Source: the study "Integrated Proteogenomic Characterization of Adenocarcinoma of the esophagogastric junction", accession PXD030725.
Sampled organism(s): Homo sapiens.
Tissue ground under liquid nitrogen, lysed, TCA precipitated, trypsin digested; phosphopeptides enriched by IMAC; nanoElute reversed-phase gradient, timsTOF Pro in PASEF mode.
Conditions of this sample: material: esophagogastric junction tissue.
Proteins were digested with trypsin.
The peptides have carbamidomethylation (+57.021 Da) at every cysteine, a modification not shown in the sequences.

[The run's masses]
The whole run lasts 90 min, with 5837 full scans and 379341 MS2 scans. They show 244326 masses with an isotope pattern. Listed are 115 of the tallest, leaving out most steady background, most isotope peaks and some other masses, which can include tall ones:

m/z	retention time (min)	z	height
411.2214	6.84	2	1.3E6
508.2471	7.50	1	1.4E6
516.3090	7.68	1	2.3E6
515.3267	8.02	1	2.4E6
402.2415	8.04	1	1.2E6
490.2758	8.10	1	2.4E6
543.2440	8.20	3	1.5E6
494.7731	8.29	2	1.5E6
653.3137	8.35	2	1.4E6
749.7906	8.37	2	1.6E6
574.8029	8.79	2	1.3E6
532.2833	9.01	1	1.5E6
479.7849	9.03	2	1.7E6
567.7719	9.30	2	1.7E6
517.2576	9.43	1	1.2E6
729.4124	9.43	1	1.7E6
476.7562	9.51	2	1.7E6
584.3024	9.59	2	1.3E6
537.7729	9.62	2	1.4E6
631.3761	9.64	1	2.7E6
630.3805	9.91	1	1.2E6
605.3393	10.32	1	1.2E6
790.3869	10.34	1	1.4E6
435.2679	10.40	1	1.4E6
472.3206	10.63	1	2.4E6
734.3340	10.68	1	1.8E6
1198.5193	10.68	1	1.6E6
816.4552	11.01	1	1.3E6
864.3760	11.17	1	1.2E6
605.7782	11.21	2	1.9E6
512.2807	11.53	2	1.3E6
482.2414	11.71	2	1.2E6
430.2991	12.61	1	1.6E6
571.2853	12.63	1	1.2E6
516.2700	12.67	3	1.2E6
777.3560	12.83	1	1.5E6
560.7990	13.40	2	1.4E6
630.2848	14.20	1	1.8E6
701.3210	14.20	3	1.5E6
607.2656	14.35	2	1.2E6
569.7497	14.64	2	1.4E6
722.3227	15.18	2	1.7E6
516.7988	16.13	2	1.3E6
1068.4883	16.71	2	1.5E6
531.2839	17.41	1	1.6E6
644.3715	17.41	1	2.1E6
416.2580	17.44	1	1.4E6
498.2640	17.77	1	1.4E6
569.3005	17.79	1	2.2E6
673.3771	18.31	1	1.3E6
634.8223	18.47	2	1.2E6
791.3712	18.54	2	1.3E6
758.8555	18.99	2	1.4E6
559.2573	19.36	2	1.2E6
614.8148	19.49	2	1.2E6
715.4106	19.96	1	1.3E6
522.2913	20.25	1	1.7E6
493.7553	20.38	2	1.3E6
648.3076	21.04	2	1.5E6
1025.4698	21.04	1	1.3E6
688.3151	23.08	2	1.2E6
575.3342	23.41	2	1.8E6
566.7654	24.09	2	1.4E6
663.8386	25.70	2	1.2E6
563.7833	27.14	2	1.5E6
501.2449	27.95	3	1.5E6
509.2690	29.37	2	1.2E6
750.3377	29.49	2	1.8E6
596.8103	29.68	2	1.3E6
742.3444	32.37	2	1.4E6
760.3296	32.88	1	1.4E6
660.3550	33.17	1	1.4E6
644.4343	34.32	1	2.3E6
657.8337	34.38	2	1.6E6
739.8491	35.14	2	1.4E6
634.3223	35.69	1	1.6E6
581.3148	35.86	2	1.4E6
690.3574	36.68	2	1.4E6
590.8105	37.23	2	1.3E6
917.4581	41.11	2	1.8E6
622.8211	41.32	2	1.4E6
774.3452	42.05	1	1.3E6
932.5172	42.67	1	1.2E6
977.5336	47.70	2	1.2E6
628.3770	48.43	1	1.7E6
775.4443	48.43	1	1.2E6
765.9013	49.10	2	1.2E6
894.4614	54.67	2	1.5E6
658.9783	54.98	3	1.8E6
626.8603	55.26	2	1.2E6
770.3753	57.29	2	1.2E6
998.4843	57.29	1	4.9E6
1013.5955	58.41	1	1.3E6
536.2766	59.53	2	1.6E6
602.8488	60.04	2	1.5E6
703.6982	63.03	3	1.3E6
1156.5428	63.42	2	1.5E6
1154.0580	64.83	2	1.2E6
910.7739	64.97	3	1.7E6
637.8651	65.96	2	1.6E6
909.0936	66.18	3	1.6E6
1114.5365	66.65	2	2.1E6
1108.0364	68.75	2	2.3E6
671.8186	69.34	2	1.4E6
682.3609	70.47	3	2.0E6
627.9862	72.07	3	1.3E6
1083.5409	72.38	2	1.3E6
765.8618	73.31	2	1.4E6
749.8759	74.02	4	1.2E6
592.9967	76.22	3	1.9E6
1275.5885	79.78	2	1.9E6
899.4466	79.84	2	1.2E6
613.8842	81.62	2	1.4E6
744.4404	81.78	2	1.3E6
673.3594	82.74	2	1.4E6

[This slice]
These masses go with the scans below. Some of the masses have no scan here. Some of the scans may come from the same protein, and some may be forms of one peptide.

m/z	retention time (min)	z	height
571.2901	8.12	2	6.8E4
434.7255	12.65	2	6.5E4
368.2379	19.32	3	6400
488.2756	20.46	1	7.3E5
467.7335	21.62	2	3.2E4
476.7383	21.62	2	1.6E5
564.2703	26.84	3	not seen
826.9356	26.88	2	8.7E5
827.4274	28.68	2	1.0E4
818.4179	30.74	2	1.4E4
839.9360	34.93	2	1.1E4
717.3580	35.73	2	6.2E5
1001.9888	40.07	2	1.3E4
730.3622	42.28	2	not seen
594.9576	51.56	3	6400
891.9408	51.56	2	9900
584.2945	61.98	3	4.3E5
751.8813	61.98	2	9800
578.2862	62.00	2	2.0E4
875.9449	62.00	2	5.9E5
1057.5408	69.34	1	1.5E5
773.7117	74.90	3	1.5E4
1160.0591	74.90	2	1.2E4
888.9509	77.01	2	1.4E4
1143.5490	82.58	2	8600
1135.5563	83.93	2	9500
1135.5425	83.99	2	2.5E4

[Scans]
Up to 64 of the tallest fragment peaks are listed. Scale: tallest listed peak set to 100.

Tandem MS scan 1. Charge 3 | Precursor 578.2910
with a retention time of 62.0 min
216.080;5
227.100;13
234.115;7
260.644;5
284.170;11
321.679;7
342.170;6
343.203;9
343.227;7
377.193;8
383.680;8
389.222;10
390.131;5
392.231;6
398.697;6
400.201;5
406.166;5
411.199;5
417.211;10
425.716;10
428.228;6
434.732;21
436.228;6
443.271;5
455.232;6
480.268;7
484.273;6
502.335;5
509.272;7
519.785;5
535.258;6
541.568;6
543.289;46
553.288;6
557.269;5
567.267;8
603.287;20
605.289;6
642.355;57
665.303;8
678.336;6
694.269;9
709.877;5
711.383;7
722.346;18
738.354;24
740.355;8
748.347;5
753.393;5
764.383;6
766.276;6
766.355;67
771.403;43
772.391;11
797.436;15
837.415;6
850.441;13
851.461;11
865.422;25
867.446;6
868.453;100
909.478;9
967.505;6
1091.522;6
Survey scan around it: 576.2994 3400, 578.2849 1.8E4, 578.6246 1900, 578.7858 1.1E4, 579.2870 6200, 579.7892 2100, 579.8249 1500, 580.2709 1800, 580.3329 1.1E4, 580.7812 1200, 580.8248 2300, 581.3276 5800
Best match: T[Dehydrated]FSVWYVPEVTGTHK (50%) or TFS[Dehydrated]VWYVPEVTGTHK (35%)
The peaks do not settle the modification site.
Protein: Filamin-A (FLNA, P21333)
What each peak is for the first candidate: [(284.170, "y_2"), (321.679, "y_6++"), (377.193, "y_7-H2O++"), (417.211, "b_4"), (425.716, "y_8-H2O++"), (434.732, "y_8++"), (484.273, "y_9++"), (543.289, "y_5"), (603.287, "b_5"), (642.355, "y_6"), (748.347, "b_6-H2O"), (753.393, "y_7-H2O"), (766.355, "b_6"), (771.403, "y_7"), (850.441, "y_8-H2O"), (865.422, "b_7"), (868.453, "y_8"), (967.505, "y_9"), (1091.522, "b_9")]

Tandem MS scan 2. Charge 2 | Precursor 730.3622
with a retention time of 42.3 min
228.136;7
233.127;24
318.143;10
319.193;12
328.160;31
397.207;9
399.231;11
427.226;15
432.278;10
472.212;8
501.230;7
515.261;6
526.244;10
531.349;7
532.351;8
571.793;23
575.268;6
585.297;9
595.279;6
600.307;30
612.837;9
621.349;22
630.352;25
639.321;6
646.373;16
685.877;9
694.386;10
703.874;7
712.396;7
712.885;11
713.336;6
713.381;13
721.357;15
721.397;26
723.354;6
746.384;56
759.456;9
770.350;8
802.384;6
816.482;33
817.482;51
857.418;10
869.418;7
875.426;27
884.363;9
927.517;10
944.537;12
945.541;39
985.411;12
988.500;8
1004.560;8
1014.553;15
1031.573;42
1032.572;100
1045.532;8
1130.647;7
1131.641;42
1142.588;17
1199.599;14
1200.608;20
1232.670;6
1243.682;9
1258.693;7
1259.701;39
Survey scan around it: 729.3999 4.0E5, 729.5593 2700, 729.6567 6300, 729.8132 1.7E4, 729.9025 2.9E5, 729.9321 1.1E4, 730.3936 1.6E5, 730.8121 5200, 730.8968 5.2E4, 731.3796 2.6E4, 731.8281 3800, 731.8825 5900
Best match: [Delta:H(2)C(2)]-AYGPGIEPTGNMVK (35%)
Protein: Filamin-A (FLNA, P21333), if the peptide is right
What each peak is: [(233.127, "a_2"), (318.143, "b_3"), (397.207, "int. PGIE"), (472.212, "b_5"), (571.793, "y_11++"), (585.297, "b_6"), (600.307, "y_12++"), (721.357, "precursor-H2O++"), (746.384, "y_7"), (857.418, "y_8-H2O"), (875.426, "y_8"), (988.500, "y_9"), (1045.532, "y_10"), (1142.588, "y_11"), (1199.599, "y_12"), (1200.608, "y_12 isotope")]

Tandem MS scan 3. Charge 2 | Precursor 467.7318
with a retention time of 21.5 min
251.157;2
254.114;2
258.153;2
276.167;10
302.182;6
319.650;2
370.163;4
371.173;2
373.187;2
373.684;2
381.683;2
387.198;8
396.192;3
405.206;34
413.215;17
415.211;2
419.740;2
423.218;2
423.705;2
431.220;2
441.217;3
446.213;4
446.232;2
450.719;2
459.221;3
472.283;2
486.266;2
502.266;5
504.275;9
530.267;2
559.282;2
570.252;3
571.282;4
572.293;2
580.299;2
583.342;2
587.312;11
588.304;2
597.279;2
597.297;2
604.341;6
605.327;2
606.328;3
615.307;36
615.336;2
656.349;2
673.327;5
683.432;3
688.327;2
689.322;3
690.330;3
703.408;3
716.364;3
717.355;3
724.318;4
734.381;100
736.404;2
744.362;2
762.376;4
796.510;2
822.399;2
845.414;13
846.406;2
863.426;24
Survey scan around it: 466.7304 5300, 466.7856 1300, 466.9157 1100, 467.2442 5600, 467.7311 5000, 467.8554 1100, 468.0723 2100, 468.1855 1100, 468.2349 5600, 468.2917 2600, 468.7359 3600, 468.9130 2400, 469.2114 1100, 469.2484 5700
Best match: unidentified

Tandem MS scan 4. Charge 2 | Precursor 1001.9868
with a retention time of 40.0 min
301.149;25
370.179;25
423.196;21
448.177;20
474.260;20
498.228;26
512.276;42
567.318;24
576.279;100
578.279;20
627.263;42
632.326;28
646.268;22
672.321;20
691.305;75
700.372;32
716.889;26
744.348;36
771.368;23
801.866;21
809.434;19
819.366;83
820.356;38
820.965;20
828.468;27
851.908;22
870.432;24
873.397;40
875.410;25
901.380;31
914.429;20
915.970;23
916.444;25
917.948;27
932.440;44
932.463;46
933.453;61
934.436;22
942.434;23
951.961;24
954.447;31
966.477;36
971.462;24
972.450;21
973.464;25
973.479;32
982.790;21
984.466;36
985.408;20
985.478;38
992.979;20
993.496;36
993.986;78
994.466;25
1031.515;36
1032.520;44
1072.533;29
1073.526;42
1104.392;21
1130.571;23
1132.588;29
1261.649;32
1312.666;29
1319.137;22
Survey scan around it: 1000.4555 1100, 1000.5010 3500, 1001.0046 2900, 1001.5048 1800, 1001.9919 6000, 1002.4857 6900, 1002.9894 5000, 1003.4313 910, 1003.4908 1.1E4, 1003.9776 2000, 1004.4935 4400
Best match: TAGAGTGEVEVVIQDPM[Oxidation]GQK (80%) or TAGAGTGEVEVVIQDP[Oxidation]MGQK (10%)
The peaks do not settle the modification site.
Protein: Filamin-A (FLNA, P21333)
What each peak is for the first candidate: [(301.149, "b_4"), (498.228, "b_7-H2O"), (512.276, "y_5-CH4SO"), (576.279, "y_5"), (627.263, "b_8-H2O"), (691.305, "y_6"), (744.348, "b_9"), (819.366, "y_7"), (851.908, "y_16++"), (873.397, "b_10"), (914.429, "y_8-H2O"), (932.440, "y_8"), (954.447, "b_11-H2O"), (972.450, "b_11"), (992.979, "precursor-H2O++"), (993.496, "precursor-NH3++"), (1031.515, "y_9"), (1032.520, "y_9 isotope"), (1130.571, "y_10"), (1312.666, "b_14")]

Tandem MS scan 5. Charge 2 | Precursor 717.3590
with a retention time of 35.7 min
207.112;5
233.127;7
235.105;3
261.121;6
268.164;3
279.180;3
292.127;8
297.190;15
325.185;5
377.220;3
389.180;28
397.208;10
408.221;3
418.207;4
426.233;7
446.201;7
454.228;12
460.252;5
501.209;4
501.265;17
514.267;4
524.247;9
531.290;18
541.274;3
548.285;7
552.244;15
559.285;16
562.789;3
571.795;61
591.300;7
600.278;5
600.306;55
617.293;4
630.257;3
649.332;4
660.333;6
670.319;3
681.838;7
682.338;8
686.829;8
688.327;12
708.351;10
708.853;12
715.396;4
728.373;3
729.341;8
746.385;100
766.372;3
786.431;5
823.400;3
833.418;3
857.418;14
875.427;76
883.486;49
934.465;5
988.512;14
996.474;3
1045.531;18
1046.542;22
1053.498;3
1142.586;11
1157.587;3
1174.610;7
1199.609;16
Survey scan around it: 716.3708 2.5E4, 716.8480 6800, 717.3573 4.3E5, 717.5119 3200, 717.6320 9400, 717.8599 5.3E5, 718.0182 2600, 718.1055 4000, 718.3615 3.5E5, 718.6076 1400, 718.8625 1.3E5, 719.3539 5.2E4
Best match: AYGPGIEPTGNMVK (99%)
Protein: Filamin-A (FLNA, P21333)
What each peak is: [(207.112, "a_2"), (235.105, "b_2"), (268.164, "int. PGI"), (292.127, "b_3"), (325.185, "int. GPGI"), (377.220, "y_3"), (389.180, "b_4"), (397.208, "int. PGIE"), (418.207, "a_5"), (446.201, "b_5"), (501.209, "int. PTGNM"), (514.267, "y_10-H2O++"), (531.290, "a_6"), (541.274, "b_6-H2O"), (548.285, "y_5"), (559.285, "b_6"), (562.789, "y_11-H2O++"), (571.795, "y_11++"), (591.300, "y_12-H2O++"), (600.278, "int. PTGNMV"), (600.306, "y_12++"), (649.332, "y_6"), (660.333, "a_7"), (670.319, "b_7-H2O"), (681.838, "y_13++"), (682.338, "y_13++ isotope"), (688.327, "b_7"), (708.351, "precursor-H2O++"), (708.853, "precursor-H2O++ isotope"), (728.373, "y_7-H2O"), (746.385, "y_7"), (857.418, "y_8-H2O"), (875.427, "y_8"), (988.512, "y_9"), (1045.531, "y_10"), (1142.586, "y_11"), (1199.609, "y_12")]
Likely also present: PYQYPALTPEQK, 2+, precursor 717.86. Ions: b_2 261.121, y_4 501.265, b_4 552.244, y_6 715.396, y_7 786.431, b_7 833.418, y_8 883.486, b_8 934.465, y_9 1046.542, y_10 1174.610

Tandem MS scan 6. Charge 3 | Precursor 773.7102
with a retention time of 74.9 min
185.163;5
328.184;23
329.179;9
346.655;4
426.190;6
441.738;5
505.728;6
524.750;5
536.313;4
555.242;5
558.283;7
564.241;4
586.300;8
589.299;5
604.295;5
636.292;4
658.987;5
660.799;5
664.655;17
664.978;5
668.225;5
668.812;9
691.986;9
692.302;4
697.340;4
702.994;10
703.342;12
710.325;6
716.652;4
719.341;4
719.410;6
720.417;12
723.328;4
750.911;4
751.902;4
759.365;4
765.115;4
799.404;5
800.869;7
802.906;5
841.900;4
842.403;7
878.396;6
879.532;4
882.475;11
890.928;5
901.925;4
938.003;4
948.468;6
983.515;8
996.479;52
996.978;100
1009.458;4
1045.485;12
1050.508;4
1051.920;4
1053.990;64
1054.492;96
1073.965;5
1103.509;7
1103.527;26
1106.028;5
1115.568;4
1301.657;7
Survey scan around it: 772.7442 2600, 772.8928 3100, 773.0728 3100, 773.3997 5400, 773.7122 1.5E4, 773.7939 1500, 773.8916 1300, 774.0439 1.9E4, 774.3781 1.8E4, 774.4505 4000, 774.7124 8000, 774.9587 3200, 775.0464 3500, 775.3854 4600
Best match: IVDPNVDEHSVMTYLSQFPK (85%)
Protein: Filamin-A (FLNA, P21333) (or a close relative)
What each peak is: [(185.163, "a_2"), (328.184, "b_3"), (329.179, "int. LSQ"), (441.738, "y_7++"), (555.242, "int. PNVDE"), (589.299, "y_5-NH3"), (664.655, "y_17+++"), (668.812, "b_12++"), (692.302, "int. PNVDEH"), (702.994, "y_18+++"), (710.325, "b_13-H2O++"), (719.341, "b_13++"), (719.410, "y_6"), (800.869, "b_14++"), (882.475, "y_7"), (890.928, "y_15++"), (983.515, "y_8"), (996.479, "y_17++"), (996.978, "y_17++ isotope"), (1045.485, "y_18-NH3++"), (1053.990, "y_18++"), (1054.492, "y_18++ isotope"), (1103.527, "y_19++")]

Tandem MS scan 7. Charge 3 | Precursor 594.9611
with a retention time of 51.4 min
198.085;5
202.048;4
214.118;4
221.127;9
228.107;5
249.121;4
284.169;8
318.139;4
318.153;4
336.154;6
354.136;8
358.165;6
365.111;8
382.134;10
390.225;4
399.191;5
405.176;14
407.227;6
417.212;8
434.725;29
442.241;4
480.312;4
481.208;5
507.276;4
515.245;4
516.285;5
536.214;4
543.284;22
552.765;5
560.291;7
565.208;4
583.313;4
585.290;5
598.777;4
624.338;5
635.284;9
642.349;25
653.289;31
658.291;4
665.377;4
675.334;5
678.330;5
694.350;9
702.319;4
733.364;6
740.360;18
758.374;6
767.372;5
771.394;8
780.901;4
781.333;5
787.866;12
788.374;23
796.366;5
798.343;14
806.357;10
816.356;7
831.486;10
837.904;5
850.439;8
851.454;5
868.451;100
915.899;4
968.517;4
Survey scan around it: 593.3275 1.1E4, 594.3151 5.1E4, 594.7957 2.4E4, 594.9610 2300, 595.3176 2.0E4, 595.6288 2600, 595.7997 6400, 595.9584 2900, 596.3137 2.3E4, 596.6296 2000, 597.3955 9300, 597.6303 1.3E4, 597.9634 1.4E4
Best match: TFSVW[Dioxidation]YVPEVTGTHK (90%)
Protein: Filamin-A (FLNA, P21333)
What each peak is: [(221.127, "a_2"), (249.121, "b_2"), (284.169, "y_2"), (318.139, "b_3-H2O"), (336.154, "b_3"), (382.134, "int. W[Dioxidation]Y"), (405.176, "int. SVW[Dioxidation]"), (417.212, "b_4-H2O"), (434.725, "y_8++"), (442.241, "y_4"), (481.208, "int. VW[Dioxidation]Y"), (543.284, "y_5"), (624.338, "y_6-H2O"), (635.284, "b_5-H2O"), (642.349, "y_6"), (653.289, "b_5"), (771.394, "y_7"), (798.343, "b_6-H2O"), (816.356, "b_6"), (850.439, "y_8-H2O"), (868.451, "y_8")]

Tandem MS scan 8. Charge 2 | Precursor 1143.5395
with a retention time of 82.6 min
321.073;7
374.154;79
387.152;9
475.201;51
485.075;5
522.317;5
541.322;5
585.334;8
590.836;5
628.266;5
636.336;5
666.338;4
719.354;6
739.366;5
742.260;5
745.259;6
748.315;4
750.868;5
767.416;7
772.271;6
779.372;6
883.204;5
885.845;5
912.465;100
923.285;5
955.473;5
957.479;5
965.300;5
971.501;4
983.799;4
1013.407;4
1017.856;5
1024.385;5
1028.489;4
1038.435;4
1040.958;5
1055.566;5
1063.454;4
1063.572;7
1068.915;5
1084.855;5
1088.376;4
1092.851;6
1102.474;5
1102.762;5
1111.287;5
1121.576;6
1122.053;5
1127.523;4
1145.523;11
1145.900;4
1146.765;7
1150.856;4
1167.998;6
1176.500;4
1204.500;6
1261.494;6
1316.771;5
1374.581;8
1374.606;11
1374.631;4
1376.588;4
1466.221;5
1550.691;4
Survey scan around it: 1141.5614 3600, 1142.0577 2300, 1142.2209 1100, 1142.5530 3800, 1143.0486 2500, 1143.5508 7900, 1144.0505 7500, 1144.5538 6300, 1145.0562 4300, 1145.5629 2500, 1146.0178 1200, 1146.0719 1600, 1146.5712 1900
Best match: EAM[Oxidation]QQADDWLGIPQVITPEE (35%) or EAMQQADDW[Oxidation]LGIPQVITPEE (10%)
The peaks do not settle the modification site.
Protein: Filamin-A (FLNA, P21333), if the peptide is right
What each peak is for the first candidate: [(374.154, "y_3"), (475.201, "y_4"), (912.465, "y_8"), (1176.500, "a_10"), (1204.500, "b_10"), (1261.494, "b_11"), (1374.606, "b_12")]

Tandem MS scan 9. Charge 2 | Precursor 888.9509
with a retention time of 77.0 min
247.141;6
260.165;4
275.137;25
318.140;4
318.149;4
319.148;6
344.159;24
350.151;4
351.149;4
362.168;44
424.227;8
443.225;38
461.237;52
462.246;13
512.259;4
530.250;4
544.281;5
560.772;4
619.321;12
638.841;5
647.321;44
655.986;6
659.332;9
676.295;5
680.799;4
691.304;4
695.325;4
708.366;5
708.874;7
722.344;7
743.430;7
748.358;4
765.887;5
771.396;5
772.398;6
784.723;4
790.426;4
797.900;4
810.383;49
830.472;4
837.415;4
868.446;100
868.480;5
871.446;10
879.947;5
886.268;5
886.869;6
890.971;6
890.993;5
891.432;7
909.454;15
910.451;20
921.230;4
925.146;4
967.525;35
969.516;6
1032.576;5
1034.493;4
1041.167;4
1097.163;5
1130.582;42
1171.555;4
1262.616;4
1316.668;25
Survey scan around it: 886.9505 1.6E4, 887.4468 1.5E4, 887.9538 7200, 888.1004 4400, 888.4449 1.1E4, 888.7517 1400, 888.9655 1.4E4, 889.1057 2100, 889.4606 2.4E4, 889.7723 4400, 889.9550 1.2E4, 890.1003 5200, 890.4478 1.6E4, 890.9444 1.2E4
Compared with scan 7, this peptide measures about 5.97 Da lighter. The peaks in common include that scan's y_7 and y_8. Moved by the same mass: scan 7's b_5 to 647.321, b_6 to 810.383.
Best match: [Delta:H(2)C(2)]-TFSVWYVPEVTGTHK (90%)
Protein: Filamin-A (FLNA, P21333)
What each peak is: [(247.141, "a_2"), (275.137, "b_2"), (344.159, "b_3-H2O"), (350.151, "int. WY"), (362.168, "b_3"), (424.227, "y_4-H2O"), (443.225, "b_4-H2O"), (461.237, "b_4"), (619.321, "a_5"), (647.321, "b_5"), (708.366, "y_12++"), (708.874, "y_12++ isotope"), (771.396, "y_7"), (810.383, "b_6"), (868.446, "y_8"), (879.947, "precursor-H2O++"), (891.432, "b_7-H2O"), (909.454, "b_7"), (967.525, "y_9"), (1130.582, "y_10"), (1316.668, "y_11")]

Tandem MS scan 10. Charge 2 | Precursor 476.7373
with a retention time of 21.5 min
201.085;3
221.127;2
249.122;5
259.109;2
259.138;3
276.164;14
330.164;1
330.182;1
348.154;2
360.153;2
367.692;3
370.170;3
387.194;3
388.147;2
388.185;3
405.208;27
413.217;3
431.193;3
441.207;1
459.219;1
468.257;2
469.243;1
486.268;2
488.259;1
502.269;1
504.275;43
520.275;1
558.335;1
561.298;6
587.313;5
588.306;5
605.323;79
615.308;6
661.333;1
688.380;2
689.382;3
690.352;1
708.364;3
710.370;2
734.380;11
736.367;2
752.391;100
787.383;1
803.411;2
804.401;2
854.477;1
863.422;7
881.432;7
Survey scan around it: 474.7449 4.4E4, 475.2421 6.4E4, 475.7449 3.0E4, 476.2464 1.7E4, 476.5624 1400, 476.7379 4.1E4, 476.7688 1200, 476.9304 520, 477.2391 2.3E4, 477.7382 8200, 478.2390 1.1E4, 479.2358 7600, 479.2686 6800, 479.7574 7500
Best match: AEFTVETR (99%)
Protein: Filamin-A (FLNA, P21333)
What each peak is: [(201.085, "b_2"), (221.127, "int. FT-CO"), (249.122, "int. FT"), (259.138, "y_2-NH3"), (276.164, "y_2"), (330.164, "int. TVE"), (348.154, "b_3"), (367.692, "y_6-H2O++"), (387.194, "y_3-H2O"), (388.185, "y_3-NH3"), (405.208, "y_3"), (431.193, "b_4-H2O"), (486.268, "y_4-H2O"), (504.275, "y_4"), (587.313, "y_5-H2O"), (605.323, "y_5"), (734.380, "y_6-H2O"), (752.391, "y_6"), (863.422, "y_7-H2O"), (881.432, "y_7")]

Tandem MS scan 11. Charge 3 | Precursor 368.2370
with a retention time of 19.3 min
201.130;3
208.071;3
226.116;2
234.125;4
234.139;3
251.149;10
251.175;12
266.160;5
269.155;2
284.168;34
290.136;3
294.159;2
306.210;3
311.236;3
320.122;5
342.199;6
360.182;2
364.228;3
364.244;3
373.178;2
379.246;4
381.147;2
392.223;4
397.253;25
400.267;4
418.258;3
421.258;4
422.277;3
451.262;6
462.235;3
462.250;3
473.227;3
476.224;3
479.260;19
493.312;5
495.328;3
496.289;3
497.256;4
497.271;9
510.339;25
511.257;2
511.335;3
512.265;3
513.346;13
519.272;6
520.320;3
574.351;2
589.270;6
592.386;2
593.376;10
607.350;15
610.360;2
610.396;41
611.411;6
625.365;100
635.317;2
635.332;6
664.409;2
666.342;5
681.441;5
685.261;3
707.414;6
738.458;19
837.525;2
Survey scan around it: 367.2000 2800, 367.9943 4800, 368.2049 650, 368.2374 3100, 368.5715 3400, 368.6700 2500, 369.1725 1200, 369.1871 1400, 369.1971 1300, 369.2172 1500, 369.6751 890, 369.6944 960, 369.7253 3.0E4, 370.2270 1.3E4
Best match: [Delta:H(2)C(2)]-LKPGAPLRPK (85%)
Protein: Filamin-A (FLNA, P21333)
What each peak is: [(226.116, "int. PGA"), (251.175, "b_2-NH3"), (400.267, "y_3"), (418.258, "y_8++"), (422.277, "b_4"), (493.312, "b_5"), (513.346, "y_4"), (593.376, "y_5-NH3"), (610.396, "y_5"), (664.409, "y_6-NH3"), (681.441, "y_6"), (738.458, "y_7")]

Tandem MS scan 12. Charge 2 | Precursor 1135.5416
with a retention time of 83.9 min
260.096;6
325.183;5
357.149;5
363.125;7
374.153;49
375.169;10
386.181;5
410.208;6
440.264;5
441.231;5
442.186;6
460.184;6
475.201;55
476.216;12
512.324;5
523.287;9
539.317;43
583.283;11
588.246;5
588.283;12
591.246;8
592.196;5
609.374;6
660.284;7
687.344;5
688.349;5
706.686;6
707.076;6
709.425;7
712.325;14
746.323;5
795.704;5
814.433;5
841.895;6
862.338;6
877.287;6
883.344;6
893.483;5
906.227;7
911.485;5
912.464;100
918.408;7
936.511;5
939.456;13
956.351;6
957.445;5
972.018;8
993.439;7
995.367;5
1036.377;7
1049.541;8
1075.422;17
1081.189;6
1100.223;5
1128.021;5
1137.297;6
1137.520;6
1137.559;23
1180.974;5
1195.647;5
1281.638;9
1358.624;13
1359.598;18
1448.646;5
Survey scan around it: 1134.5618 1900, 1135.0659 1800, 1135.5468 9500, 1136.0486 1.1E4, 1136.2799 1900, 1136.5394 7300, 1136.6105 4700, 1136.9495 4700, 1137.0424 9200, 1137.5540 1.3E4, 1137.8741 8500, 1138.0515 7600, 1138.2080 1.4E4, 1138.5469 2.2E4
Best match: EAMQQADDWLGIPQVITPEE (90%)
Protein: Filamin-A (FLNA, P21333)
What each peak is: [(374.153, "y_3"), (441.231, "int. ITPE"), (460.184, "b_4"), (475.201, "y_4"), (539.317, "int. PQVIT"), (588.246, "b_5"), (588.283, "y_5"), (687.344, "y_6"), (912.464, "y_8"), (1075.422, "b_9"), (1195.647, "y_11"), (1358.624, "b_12")]

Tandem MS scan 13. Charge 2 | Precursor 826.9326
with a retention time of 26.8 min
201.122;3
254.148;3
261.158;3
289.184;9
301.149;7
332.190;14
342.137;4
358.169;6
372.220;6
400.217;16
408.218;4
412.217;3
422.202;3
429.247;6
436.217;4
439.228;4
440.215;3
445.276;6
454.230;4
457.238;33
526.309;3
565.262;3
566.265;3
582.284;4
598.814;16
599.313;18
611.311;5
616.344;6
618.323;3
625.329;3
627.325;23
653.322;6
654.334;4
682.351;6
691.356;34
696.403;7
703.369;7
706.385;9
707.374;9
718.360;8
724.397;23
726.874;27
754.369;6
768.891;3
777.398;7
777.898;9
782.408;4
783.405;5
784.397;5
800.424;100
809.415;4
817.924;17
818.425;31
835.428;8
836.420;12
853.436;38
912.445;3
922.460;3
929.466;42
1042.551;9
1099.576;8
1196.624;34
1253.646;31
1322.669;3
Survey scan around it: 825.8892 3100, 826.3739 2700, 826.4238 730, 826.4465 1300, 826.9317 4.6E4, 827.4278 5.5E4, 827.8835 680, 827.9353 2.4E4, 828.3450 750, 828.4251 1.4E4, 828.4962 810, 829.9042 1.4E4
Best match: VTAQGPGLEPSGNIANK (99%)
Protein: Filamin-A (FLNA, P21333)
What each peak is: [(201.122, "b_2"), (254.148, "b_3-H2O"), (261.158, "y_2"), (301.149, "int. TAQ"), (332.190, "y_3"), (358.169, "int. TAQG"), (372.220, "a_4"), (400.217, "b_4"), (429.247, "a_5"), (439.228, "b_5-H2O"), (440.215, "b_5-NH3"), (445.276, "y_4"), (457.238, "b_5"), (598.814, "y_12++"), (599.313, "y_6-NH3"), (611.311, "b_7"), (616.344, "y_6"), (618.323, "y_13-H2O++"), (627.325, "y_13++"), (682.351, "y_14-H2O++"), (691.356, "y_14++"), (696.403, "a_8"), (703.369, "y_7"), (706.385, "b_8-H2O"), (707.374, "b_8-NH3"), (718.360, "y_15-NH3++"), (724.397, "b_8"), (726.874, "y_15++"), (768.891, "y_16-NH3++"), (777.398, "y_16++"), (777.898, "y_16++ isotope"), (782.408, "y_8-H2O"), (783.405, "y_8-NH3"), (800.424, "y_8"), (817.924, "precursor-H2O++"), (818.425, "precursor-NH3++"), (835.428, "b_9-H2O"), (836.420, "b_9-NH3"), (853.436, "b_9"), (912.445, "y_9-NH3"), (929.466, "y_9"), (1042.551, "y_10"), (1099.576, "y_11"), (1196.624, "y_12"), (1253.646, "y_13")]

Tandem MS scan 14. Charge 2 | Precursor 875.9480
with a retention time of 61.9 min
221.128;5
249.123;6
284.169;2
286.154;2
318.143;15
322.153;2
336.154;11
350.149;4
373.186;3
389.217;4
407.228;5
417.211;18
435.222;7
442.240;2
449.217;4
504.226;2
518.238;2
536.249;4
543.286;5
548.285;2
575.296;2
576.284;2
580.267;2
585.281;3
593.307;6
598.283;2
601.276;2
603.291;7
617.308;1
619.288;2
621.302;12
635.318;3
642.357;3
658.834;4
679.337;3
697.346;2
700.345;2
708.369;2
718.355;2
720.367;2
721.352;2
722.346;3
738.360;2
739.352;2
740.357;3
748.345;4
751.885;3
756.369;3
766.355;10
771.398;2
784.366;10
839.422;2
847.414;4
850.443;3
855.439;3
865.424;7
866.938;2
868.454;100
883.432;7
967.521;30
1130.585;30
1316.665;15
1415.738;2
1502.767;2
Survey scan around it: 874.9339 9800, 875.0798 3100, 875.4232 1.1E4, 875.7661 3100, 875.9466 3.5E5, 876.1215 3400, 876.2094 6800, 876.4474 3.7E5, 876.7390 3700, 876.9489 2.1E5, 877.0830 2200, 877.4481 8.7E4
Against scan 9, the neutral mass is about 26.01 Da lighter. Recurring here: scan 9's y_7, y_8, y_9, y_10, y_11 and y_12++. Shifted by that mass: that scan's b_3 to 336.154, b_4 to 435.222, b_5 to 621.302, b_6 to 784.366, b_7 to 883.432.
Best match: TFSVWYVPEVTGTHK (99%)
Protein: Filamin-A (FLNA, P21333)
What each peak is: [(221.128, "a_2"), (249.123, "b_2"), (284.169, "y_2"), (286.154, "int. VW"), (318.143, "b_3-H2O"), (322.153, "int. WY-CO"), (336.154, "b_3"), (350.149, "int. WY"), (373.186, "int. SVW"), (407.228, "a_4"), (417.211, "b_4-H2O"), (435.222, "b_4"), (442.240, "y_4"), (449.217, "int. VWY"), (536.249, "int. SVWY"), (543.286, "y_5"), (548.285, "int. VWYV"), (593.307, "a_5"), (603.291, "b_5-H2O"), (621.302, "b_5"), (642.357, "y_6"), (658.834, "y_11++"), (708.369, "y_12++"), (751.885, "y_13++"), (756.369, "a_6"), (766.355, "b_6-H2O"), (771.398, "y_7"), (784.366, "b_6"), (850.443, "y_8-H2O"), (855.439, "a_7"), (865.424, "b_7-H2O"), (866.938, "precursor-H2O++"), (868.454, "y_8"), (883.432, "b_7"), (967.521, "y_9"), (1130.585, "y_10"), (1316.665, "y_11"), (1415.738, "y_12"), (1502.767, "y_13")]

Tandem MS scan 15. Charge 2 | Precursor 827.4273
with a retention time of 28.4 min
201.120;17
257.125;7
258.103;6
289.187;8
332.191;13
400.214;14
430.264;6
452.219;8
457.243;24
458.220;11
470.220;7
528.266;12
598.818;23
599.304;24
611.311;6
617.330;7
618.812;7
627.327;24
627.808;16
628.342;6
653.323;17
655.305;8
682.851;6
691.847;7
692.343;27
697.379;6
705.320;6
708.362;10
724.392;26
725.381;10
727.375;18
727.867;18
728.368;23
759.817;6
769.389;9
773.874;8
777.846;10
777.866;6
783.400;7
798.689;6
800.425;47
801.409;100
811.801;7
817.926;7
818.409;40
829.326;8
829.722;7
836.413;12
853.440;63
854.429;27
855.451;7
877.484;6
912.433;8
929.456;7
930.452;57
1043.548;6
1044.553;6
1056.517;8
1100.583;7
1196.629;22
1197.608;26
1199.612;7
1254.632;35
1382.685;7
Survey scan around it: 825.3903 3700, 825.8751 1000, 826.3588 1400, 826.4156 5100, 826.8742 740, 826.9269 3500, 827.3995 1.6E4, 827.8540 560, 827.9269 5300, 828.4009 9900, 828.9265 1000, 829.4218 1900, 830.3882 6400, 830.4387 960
Relative to scan 13, the neutral mass is about 0.99 Da heavier. Shared peaks include scan 13's b_2, b_4, b_5, b_7, b_8, b_9 and y_3. Shifted by that mass: scan 13's y_6 to 617.330, y_8 to 801.409, y_9 to 930.452, y_10 to 1043.548, y_12 to 1197.608.
Best match: VTAQGPGLEPSGN[Deamidated]IANK (90%)
Protein: Filamin-A (FLNA, P21333)
What each peak is: [(201.120, "b_2"), (257.125, "int. AQG"), (332.191, "y_3"), (400.214, "b_4"), (457.243, "b_5"), (470.220, "int. PSGN[Deamidated]I"), (599.304, "y_12++"), (611.311, "b_7"), (617.330, "y_6"), (618.812, "y_13-H2O++"), (627.808, "y_13++"), (682.851, "y_14-H2O++"), (691.847, "y_14++"), (724.392, "b_8"), (727.375, "y_15++"), (769.389, "y_16-NH3++"), (783.400, "y_8-H2O"), (801.409, "y_8"), (818.409, "precursor-H2O++"), (836.413, "b_9-NH3"), (853.440, "b_9"), (912.433, "y_9-H2O"), (930.452, "y_9"), (1043.548, "y_10"), (1044.553, "y_10 isotope"), (1197.608, "y_12"), (1254.632, "y_13"), (1382.685, "y_14")]

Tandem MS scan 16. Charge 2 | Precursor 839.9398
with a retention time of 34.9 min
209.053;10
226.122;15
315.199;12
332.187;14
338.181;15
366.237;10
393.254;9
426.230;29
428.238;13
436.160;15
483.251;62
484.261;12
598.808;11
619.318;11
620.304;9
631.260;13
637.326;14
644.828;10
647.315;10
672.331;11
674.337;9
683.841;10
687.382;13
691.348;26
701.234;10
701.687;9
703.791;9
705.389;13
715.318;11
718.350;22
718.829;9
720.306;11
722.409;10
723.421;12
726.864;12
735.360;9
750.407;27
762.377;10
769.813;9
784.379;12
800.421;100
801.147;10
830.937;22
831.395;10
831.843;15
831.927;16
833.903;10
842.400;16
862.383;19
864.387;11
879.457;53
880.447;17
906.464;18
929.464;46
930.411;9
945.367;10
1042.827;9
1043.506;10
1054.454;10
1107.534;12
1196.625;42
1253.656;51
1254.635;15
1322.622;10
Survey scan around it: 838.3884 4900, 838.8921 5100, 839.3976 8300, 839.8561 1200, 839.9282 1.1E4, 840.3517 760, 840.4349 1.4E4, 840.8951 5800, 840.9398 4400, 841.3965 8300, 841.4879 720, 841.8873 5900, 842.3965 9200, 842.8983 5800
Relative to scan 13, this peptide measures about 26.01 Da heavier. Recurring here: scan 13's y_3, y_8, y_9, y_12, y_12++, y_13, y_14++ and y_15++. Shifted by that mass: scan 13's b_4 to 426.230, b_5 to 483.251, b_7 to 637.326, b_8 to 750.407, b_9 to 879.457.
Best match: [Delta:H(2)C(2)]-VTAQGPGLEPSGNIANK (90%)
Protein: Filamin-A (FLNA, P21333)
What each peak is: [(332.187, "y_3"), (426.230, "b_4"), (428.238, "y_4-NH3"), (483.251, "b_5"), (598.808, "y_12++"), (619.318, "b_7-H2O"), (620.304, "b_7-NH3"), (637.326, "b_7"), (691.348, "y_14++"), (718.350, "y_15-NH3++"), (722.409, "a_8"), (726.864, "y_15++"), (750.407, "b_8"), (800.421, "y_8"), (830.937, "precursor-H2O++"), (879.457, "b_9"), (929.464, "y_9"), (1196.625, "y_12"), (1253.656, "y_13")]

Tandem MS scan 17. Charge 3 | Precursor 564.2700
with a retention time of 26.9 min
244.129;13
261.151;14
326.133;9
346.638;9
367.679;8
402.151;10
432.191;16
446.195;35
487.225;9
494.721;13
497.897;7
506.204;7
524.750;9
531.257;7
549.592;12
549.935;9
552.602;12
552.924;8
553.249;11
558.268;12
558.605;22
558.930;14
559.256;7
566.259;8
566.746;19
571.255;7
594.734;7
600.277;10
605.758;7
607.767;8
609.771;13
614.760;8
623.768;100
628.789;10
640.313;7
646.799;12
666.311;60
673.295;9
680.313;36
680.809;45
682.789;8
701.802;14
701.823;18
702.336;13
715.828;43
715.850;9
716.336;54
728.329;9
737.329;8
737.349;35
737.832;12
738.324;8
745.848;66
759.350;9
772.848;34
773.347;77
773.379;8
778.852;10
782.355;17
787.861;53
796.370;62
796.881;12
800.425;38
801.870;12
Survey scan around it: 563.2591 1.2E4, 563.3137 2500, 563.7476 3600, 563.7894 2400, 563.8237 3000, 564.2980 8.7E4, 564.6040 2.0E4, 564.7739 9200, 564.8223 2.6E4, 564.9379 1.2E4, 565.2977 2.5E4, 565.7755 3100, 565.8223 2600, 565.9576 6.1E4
Best match: VTAQGPGLEPSGNIANK and a calcium ion in place of two protons (+37.947 Da), position not fixed by the fragments (40%)
Protein: Filamin-A (FLNA, P21333), if the peptide is right
What each peak is: [(244.129, "y_2-NH3"), (261.151, "y_2"), (558.268, "precursor-H2O+++"), (558.605, "precursor-NH3+++"), (701.823, "y_14-NH3++"), (737.329, "y_15-NH3++"), (737.832, "y_15-NH3++ isotope"), (745.848, "y_15++"), (787.861, "y_16-NH3++"), (796.370, "y_16++"), (800.425, "y_8")]

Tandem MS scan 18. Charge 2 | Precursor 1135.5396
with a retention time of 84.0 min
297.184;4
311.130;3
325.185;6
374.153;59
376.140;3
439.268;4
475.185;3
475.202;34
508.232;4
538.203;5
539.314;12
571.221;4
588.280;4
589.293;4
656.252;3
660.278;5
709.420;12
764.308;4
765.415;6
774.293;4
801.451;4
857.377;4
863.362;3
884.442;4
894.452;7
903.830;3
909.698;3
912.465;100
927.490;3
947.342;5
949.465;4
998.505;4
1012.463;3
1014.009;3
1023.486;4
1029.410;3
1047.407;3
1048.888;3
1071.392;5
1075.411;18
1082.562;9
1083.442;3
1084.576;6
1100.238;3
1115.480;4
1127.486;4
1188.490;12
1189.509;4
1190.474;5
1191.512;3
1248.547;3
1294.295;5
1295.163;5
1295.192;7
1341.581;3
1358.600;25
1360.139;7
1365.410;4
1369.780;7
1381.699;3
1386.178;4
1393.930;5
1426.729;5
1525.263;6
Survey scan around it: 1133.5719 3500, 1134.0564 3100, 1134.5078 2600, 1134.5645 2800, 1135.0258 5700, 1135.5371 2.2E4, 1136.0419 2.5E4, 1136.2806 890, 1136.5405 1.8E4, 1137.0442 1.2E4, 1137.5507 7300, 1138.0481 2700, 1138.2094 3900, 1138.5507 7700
The same precursor as scan 12 and at about the same time. Shared peaks include that scan's b_9, b_12, y_3, y_4, y_5 and y_8.
Best match: EAMQQADDWLGIPQVITPEE (90%)
Protein: Filamin-A (FLNA, P21333)
What each peak is: [(325.185, "int. PQV"), (374.153, "y_3"), (475.202, "y_4"), (539.314, "int. PQVIT"), (571.221, "b_5-NH3"), (588.280, "y_5"), (894.452, "y_8-H2O"), (912.465, "y_8"), (1075.411, "b_9"), (1082.562, "y_10"), (1188.490, "b_10"), (1341.581, "b_12-NH3"), (1358.600, "b_12")]

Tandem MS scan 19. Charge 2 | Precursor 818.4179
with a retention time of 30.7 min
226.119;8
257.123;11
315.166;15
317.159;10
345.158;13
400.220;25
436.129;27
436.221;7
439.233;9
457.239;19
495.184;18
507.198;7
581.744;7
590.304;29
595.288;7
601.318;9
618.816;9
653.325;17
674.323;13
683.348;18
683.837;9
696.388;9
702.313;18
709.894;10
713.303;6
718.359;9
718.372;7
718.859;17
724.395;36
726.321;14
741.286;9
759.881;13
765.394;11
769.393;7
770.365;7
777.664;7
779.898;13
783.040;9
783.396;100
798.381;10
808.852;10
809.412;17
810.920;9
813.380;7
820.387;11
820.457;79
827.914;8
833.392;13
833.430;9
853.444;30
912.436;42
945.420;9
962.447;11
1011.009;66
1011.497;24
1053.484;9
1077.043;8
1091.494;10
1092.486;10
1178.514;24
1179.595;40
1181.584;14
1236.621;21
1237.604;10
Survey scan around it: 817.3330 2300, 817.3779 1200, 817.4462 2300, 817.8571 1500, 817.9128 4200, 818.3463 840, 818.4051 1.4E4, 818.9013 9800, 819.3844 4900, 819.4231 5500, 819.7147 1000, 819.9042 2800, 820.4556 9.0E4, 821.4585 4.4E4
Best match: VTAQGPGLEPSGNIAN[Ammonia-loss]K (30%) or VTAQGPGLEPSGN[Ammonia-loss]IANK (5%)
The peaks do not settle the modification site.
Protein: Filamin-A (FLNA, P21333), if the peptide is right
What each peak is for the first candidate: [(226.119, "y_2-H2O"), (257.123, "int. AQG"), (315.166, "y_3"), (400.220, "b_4"), (439.233, "b_5-H2O"), (457.239, "b_5"), (590.304, "y_12++"), (618.816, "y_13++"), (674.323, "y_14-NH3++"), (718.359, "y_15++"), (724.395, "b_8"), (759.881, "y_16-H2O++"), (765.394, "y_8-H2O"), (783.396, "y_8"), (809.412, "precursor-H2O++"), (853.444, "b_9"), (912.436, "y_9"), (1179.595, "y_12"), (1236.621, "y_13")]

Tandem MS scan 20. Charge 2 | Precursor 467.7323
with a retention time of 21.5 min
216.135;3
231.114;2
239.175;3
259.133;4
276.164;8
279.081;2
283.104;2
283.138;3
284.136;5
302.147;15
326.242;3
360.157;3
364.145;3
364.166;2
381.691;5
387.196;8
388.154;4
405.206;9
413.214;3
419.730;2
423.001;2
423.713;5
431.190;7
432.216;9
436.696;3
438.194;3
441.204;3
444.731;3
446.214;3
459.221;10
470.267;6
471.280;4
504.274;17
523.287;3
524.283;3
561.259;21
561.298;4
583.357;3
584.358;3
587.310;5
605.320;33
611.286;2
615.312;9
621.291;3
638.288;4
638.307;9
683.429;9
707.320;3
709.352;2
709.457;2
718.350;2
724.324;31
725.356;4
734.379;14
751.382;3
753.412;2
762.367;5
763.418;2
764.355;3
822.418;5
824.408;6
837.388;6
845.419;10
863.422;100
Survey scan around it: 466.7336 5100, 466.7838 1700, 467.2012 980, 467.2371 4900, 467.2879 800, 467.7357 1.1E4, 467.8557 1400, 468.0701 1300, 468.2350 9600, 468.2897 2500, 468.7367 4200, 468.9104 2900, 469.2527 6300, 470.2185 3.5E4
Against scan 10, the neutral mass is about 18.01 Da lighter. The peaks in common include that scan's y_2, y_3 and y_4. Shifted by that mass: that scan's y_5 to 587.310, y_6 to 734.379, y_7 to 863.422.
Best match: AEFT[Dehydrated]VETR (75%) or AE[Dehydrated]FTVETR (10%)
The peaks do not settle the modification site.
Protein: Filamin-A (FLNA, P21333)
What each peak is for the first candidate: [(276.164, "y_2"), (387.196, "y_3-H2O"), (405.206, "y_3"), (431.190, "b_4"), (432.216, "y_7++"), (459.221, "precursor-NH3++"), (504.274, "y_4"), (587.310, "y_5"), (734.379, "y_6"), (863.422, "y_7")]

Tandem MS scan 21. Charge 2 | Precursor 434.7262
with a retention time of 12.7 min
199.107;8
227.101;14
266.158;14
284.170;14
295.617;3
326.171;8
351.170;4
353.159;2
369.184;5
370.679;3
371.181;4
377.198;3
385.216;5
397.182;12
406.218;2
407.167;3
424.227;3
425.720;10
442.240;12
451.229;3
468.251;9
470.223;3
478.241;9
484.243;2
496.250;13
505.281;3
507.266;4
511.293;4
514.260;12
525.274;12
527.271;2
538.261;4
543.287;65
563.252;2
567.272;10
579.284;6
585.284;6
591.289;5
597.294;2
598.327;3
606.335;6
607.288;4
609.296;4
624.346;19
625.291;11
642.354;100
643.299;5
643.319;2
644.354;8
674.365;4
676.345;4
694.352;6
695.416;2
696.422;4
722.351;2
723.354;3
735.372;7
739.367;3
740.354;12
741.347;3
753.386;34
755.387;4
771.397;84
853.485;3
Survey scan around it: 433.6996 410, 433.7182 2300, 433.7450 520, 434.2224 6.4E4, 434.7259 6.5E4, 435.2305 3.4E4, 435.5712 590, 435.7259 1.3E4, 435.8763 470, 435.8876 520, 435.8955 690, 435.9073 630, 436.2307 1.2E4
Relative to scan 14, this peptide measures about 882.44 Da lighter. Recurring here: that scan's y_2, y_4, y_5, y_6 and y_7.
Best match: PEVTGTHK (99%)
Protein: Filamin-A (FLNA, P21333)
What each peak is: [(199.107, "a_2"), (227.101, "b_2"), (266.158, "y_2-H2O"), (284.170, "y_2"), (326.171, "b_3"), (377.198, "y_7-H2O++"), (385.216, "y_3"), (397.182, "int. TGTH"), (424.227, "y_4-H2O"), (425.720, "precursor-H2O++"), (442.240, "y_4"), (484.243, "b_5"), (525.274, "y_5-H2O"), (543.287, "y_5"), (567.272, "b_6-H2O"), (585.284, "b_6"), (624.346, "y_6-H2O"), (642.354, "y_6"), (694.352, "a_7"), (722.351, "b_7"), (753.386, "y_7-H2O"), (771.397, "y_7")]

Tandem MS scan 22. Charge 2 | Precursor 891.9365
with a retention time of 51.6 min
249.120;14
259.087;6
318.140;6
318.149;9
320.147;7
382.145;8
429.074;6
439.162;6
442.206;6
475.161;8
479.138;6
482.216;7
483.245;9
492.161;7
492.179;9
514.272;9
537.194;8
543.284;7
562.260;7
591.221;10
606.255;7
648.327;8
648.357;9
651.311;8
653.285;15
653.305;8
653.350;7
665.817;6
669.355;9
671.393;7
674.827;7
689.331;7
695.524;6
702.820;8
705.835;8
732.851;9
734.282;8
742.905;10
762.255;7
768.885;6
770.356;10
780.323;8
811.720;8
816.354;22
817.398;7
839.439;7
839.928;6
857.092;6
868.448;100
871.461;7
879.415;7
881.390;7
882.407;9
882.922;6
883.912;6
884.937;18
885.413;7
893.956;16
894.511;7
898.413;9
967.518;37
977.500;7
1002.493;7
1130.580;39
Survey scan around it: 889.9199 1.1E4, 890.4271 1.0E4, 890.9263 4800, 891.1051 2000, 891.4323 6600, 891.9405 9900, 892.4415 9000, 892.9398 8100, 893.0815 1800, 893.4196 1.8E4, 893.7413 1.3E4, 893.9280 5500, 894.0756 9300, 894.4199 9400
Best match: TFSVW[Dioxidation]YVPEVTGTHK (40%)
Protein: Filamin-A (FLNA, P21333), if the peptide is right
What each peak is: [(249.120, "b_2"), (318.149, "b_3-H2O"), (543.284, "y_5"), (653.285, "b_5"), (665.817, "y_11-H2O++"), (674.827, "y_11++"), (816.354, "b_6"), (868.448, "y_8"), (882.922, "precursor-H2O++"), (967.518, "y_9"), (1130.580, "y_10")]

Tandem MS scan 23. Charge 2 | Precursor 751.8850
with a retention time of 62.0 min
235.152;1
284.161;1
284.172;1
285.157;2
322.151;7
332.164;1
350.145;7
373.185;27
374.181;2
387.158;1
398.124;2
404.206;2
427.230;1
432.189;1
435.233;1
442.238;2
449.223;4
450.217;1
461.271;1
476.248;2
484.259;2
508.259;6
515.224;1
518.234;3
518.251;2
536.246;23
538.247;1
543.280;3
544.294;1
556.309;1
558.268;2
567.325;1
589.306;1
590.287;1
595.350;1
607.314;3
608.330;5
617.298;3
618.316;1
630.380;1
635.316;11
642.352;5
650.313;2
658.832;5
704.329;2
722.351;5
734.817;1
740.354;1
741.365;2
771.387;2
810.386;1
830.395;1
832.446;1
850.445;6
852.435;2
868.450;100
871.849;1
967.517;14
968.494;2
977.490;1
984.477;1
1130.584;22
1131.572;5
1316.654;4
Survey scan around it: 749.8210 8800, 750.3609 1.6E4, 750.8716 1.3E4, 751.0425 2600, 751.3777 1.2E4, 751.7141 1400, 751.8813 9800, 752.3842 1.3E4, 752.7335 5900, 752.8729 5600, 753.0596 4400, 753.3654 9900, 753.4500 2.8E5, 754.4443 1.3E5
Against scan 14, the neutral mass is about 248.13 Da lighter. Recurring here: that scan's y_5, y_6, y_7, y_8, y_9, y_10, y_11 and y_11++. Moved by the same mass: scan 14's b_5 to 373.185 (b_3 here), b_6 to 536.246 (b_4 here), b_7 to 635.316 (b_5 here).
Best match: SVWYVPEVTGTHK (99%)
Protein: Filamin-A (FLNA, P21333)
What each peak is: [(284.172, "y_2"), (322.151, "int. WY-CO"), (350.145, "int. WY"), (373.185, "b_3"), (442.238, "y_4"), (484.259, "y_9++"), (518.234, "b_4-H2O"), (536.246, "b_4"), (543.280, "y_5"), (617.298, "b_5-H2O"), (635.316, "b_5"), (642.352, "y_6"), (650.313, "y_11-NH3++"), (658.832, "y_11++"), (771.387, "y_7"), (850.445, "y_8-H2O"), (868.450, "y_8"), (967.517, "y_9"), (1130.584, "y_10"), (1316.654, "y_11")]

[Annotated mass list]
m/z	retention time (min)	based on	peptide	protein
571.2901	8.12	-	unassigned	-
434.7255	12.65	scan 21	PEVTGTHK	FLNA
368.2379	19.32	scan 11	[Delta:H(2)C(2)]-LKPGAPLRPK	FLNA
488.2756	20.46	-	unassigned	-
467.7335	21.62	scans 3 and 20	AEFT[Dehydrated]VETR (site uncertain)	FLNA
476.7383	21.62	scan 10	AEFTVETR	FLNA
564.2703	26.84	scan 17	VTAQGPGLEPSGNIANK with a calcium ion in place of two protons (+37.947 Da); the site is not settled (only a guess)	FLNA, if the peptide is right
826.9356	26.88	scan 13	VTAQGPGLEPSGNIANK	FLNA
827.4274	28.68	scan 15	VTAQGPGLEPSGN[Deamidated]IANK	FLNA
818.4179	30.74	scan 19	VTAQGPGLEPSGNIAN[Ammonia-loss]K (only a guess)	FLNA, if the peptide is right
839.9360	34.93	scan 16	[Delta:H(2)C(2)]-VTAQGPGLEPSGNIANK	FLNA
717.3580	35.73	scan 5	AYGPGIEPTGNMVK	FLNA
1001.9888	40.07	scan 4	TAGAGTGEVEVVIQDPM[Oxidation]GQK (site uncertain)	FLNA
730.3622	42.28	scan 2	[Delta:H(2)C(2)]-AYGPGIEPTGNMVK (only a guess)	FLNA, if the peptide is right
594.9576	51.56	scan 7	TFSVW[Dioxidation]YVPEVTGTHK	FLNA
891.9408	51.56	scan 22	TFSVW[Dioxidation]YVPEVTGTHK (only a guess)	FLNA, if the peptide is right
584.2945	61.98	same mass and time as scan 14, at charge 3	TFSVWYVPEVTGTHK	FLNA
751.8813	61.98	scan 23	SVWYVPEVTGTHK	FLNA
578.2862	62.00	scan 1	T[Dehydrated]FSVWYVPEVTGTHK (site uncertain)	FLNA
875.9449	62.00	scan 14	TFSVWYVPEVTGTHK	FLNA
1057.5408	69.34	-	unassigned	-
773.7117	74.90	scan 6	IVDPNVDEHSVMTYLSQFPK	FLNA (or a close relative)
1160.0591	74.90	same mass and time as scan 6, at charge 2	IVDPNVDEHSVMTYLSQFPK	FLNA (or a close relative)
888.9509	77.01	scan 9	[Delta:H(2)C(2)]-TFSVWYVPEVTGTHK	FLNA
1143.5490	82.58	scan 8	EAM[Oxidation]QQADDWLGIPQVITPEE (only a guess)	FLNA, if the peptide is right
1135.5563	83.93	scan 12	EAMQQADDWLGIPQVITPEE	FLNA
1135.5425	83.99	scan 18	EAMQQADDWLGIPQVITPEE	FLNA

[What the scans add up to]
- Scans 1, 4, 5, 6, 7, 9, 10, 11, 12, 13, 14, 15, 16, 18, 20, 21 and 23: 10 peptides of Filamin-A (FLNA, P21333). These scans cover residues 227-266, 269-278, 286-299, 302-309, 341-355, 384-400 and 408-427 of its 2647 residues. 1 of the peptides could also come from a close relative. Scans 2, 8, 17, 19 and 22 may belong here too.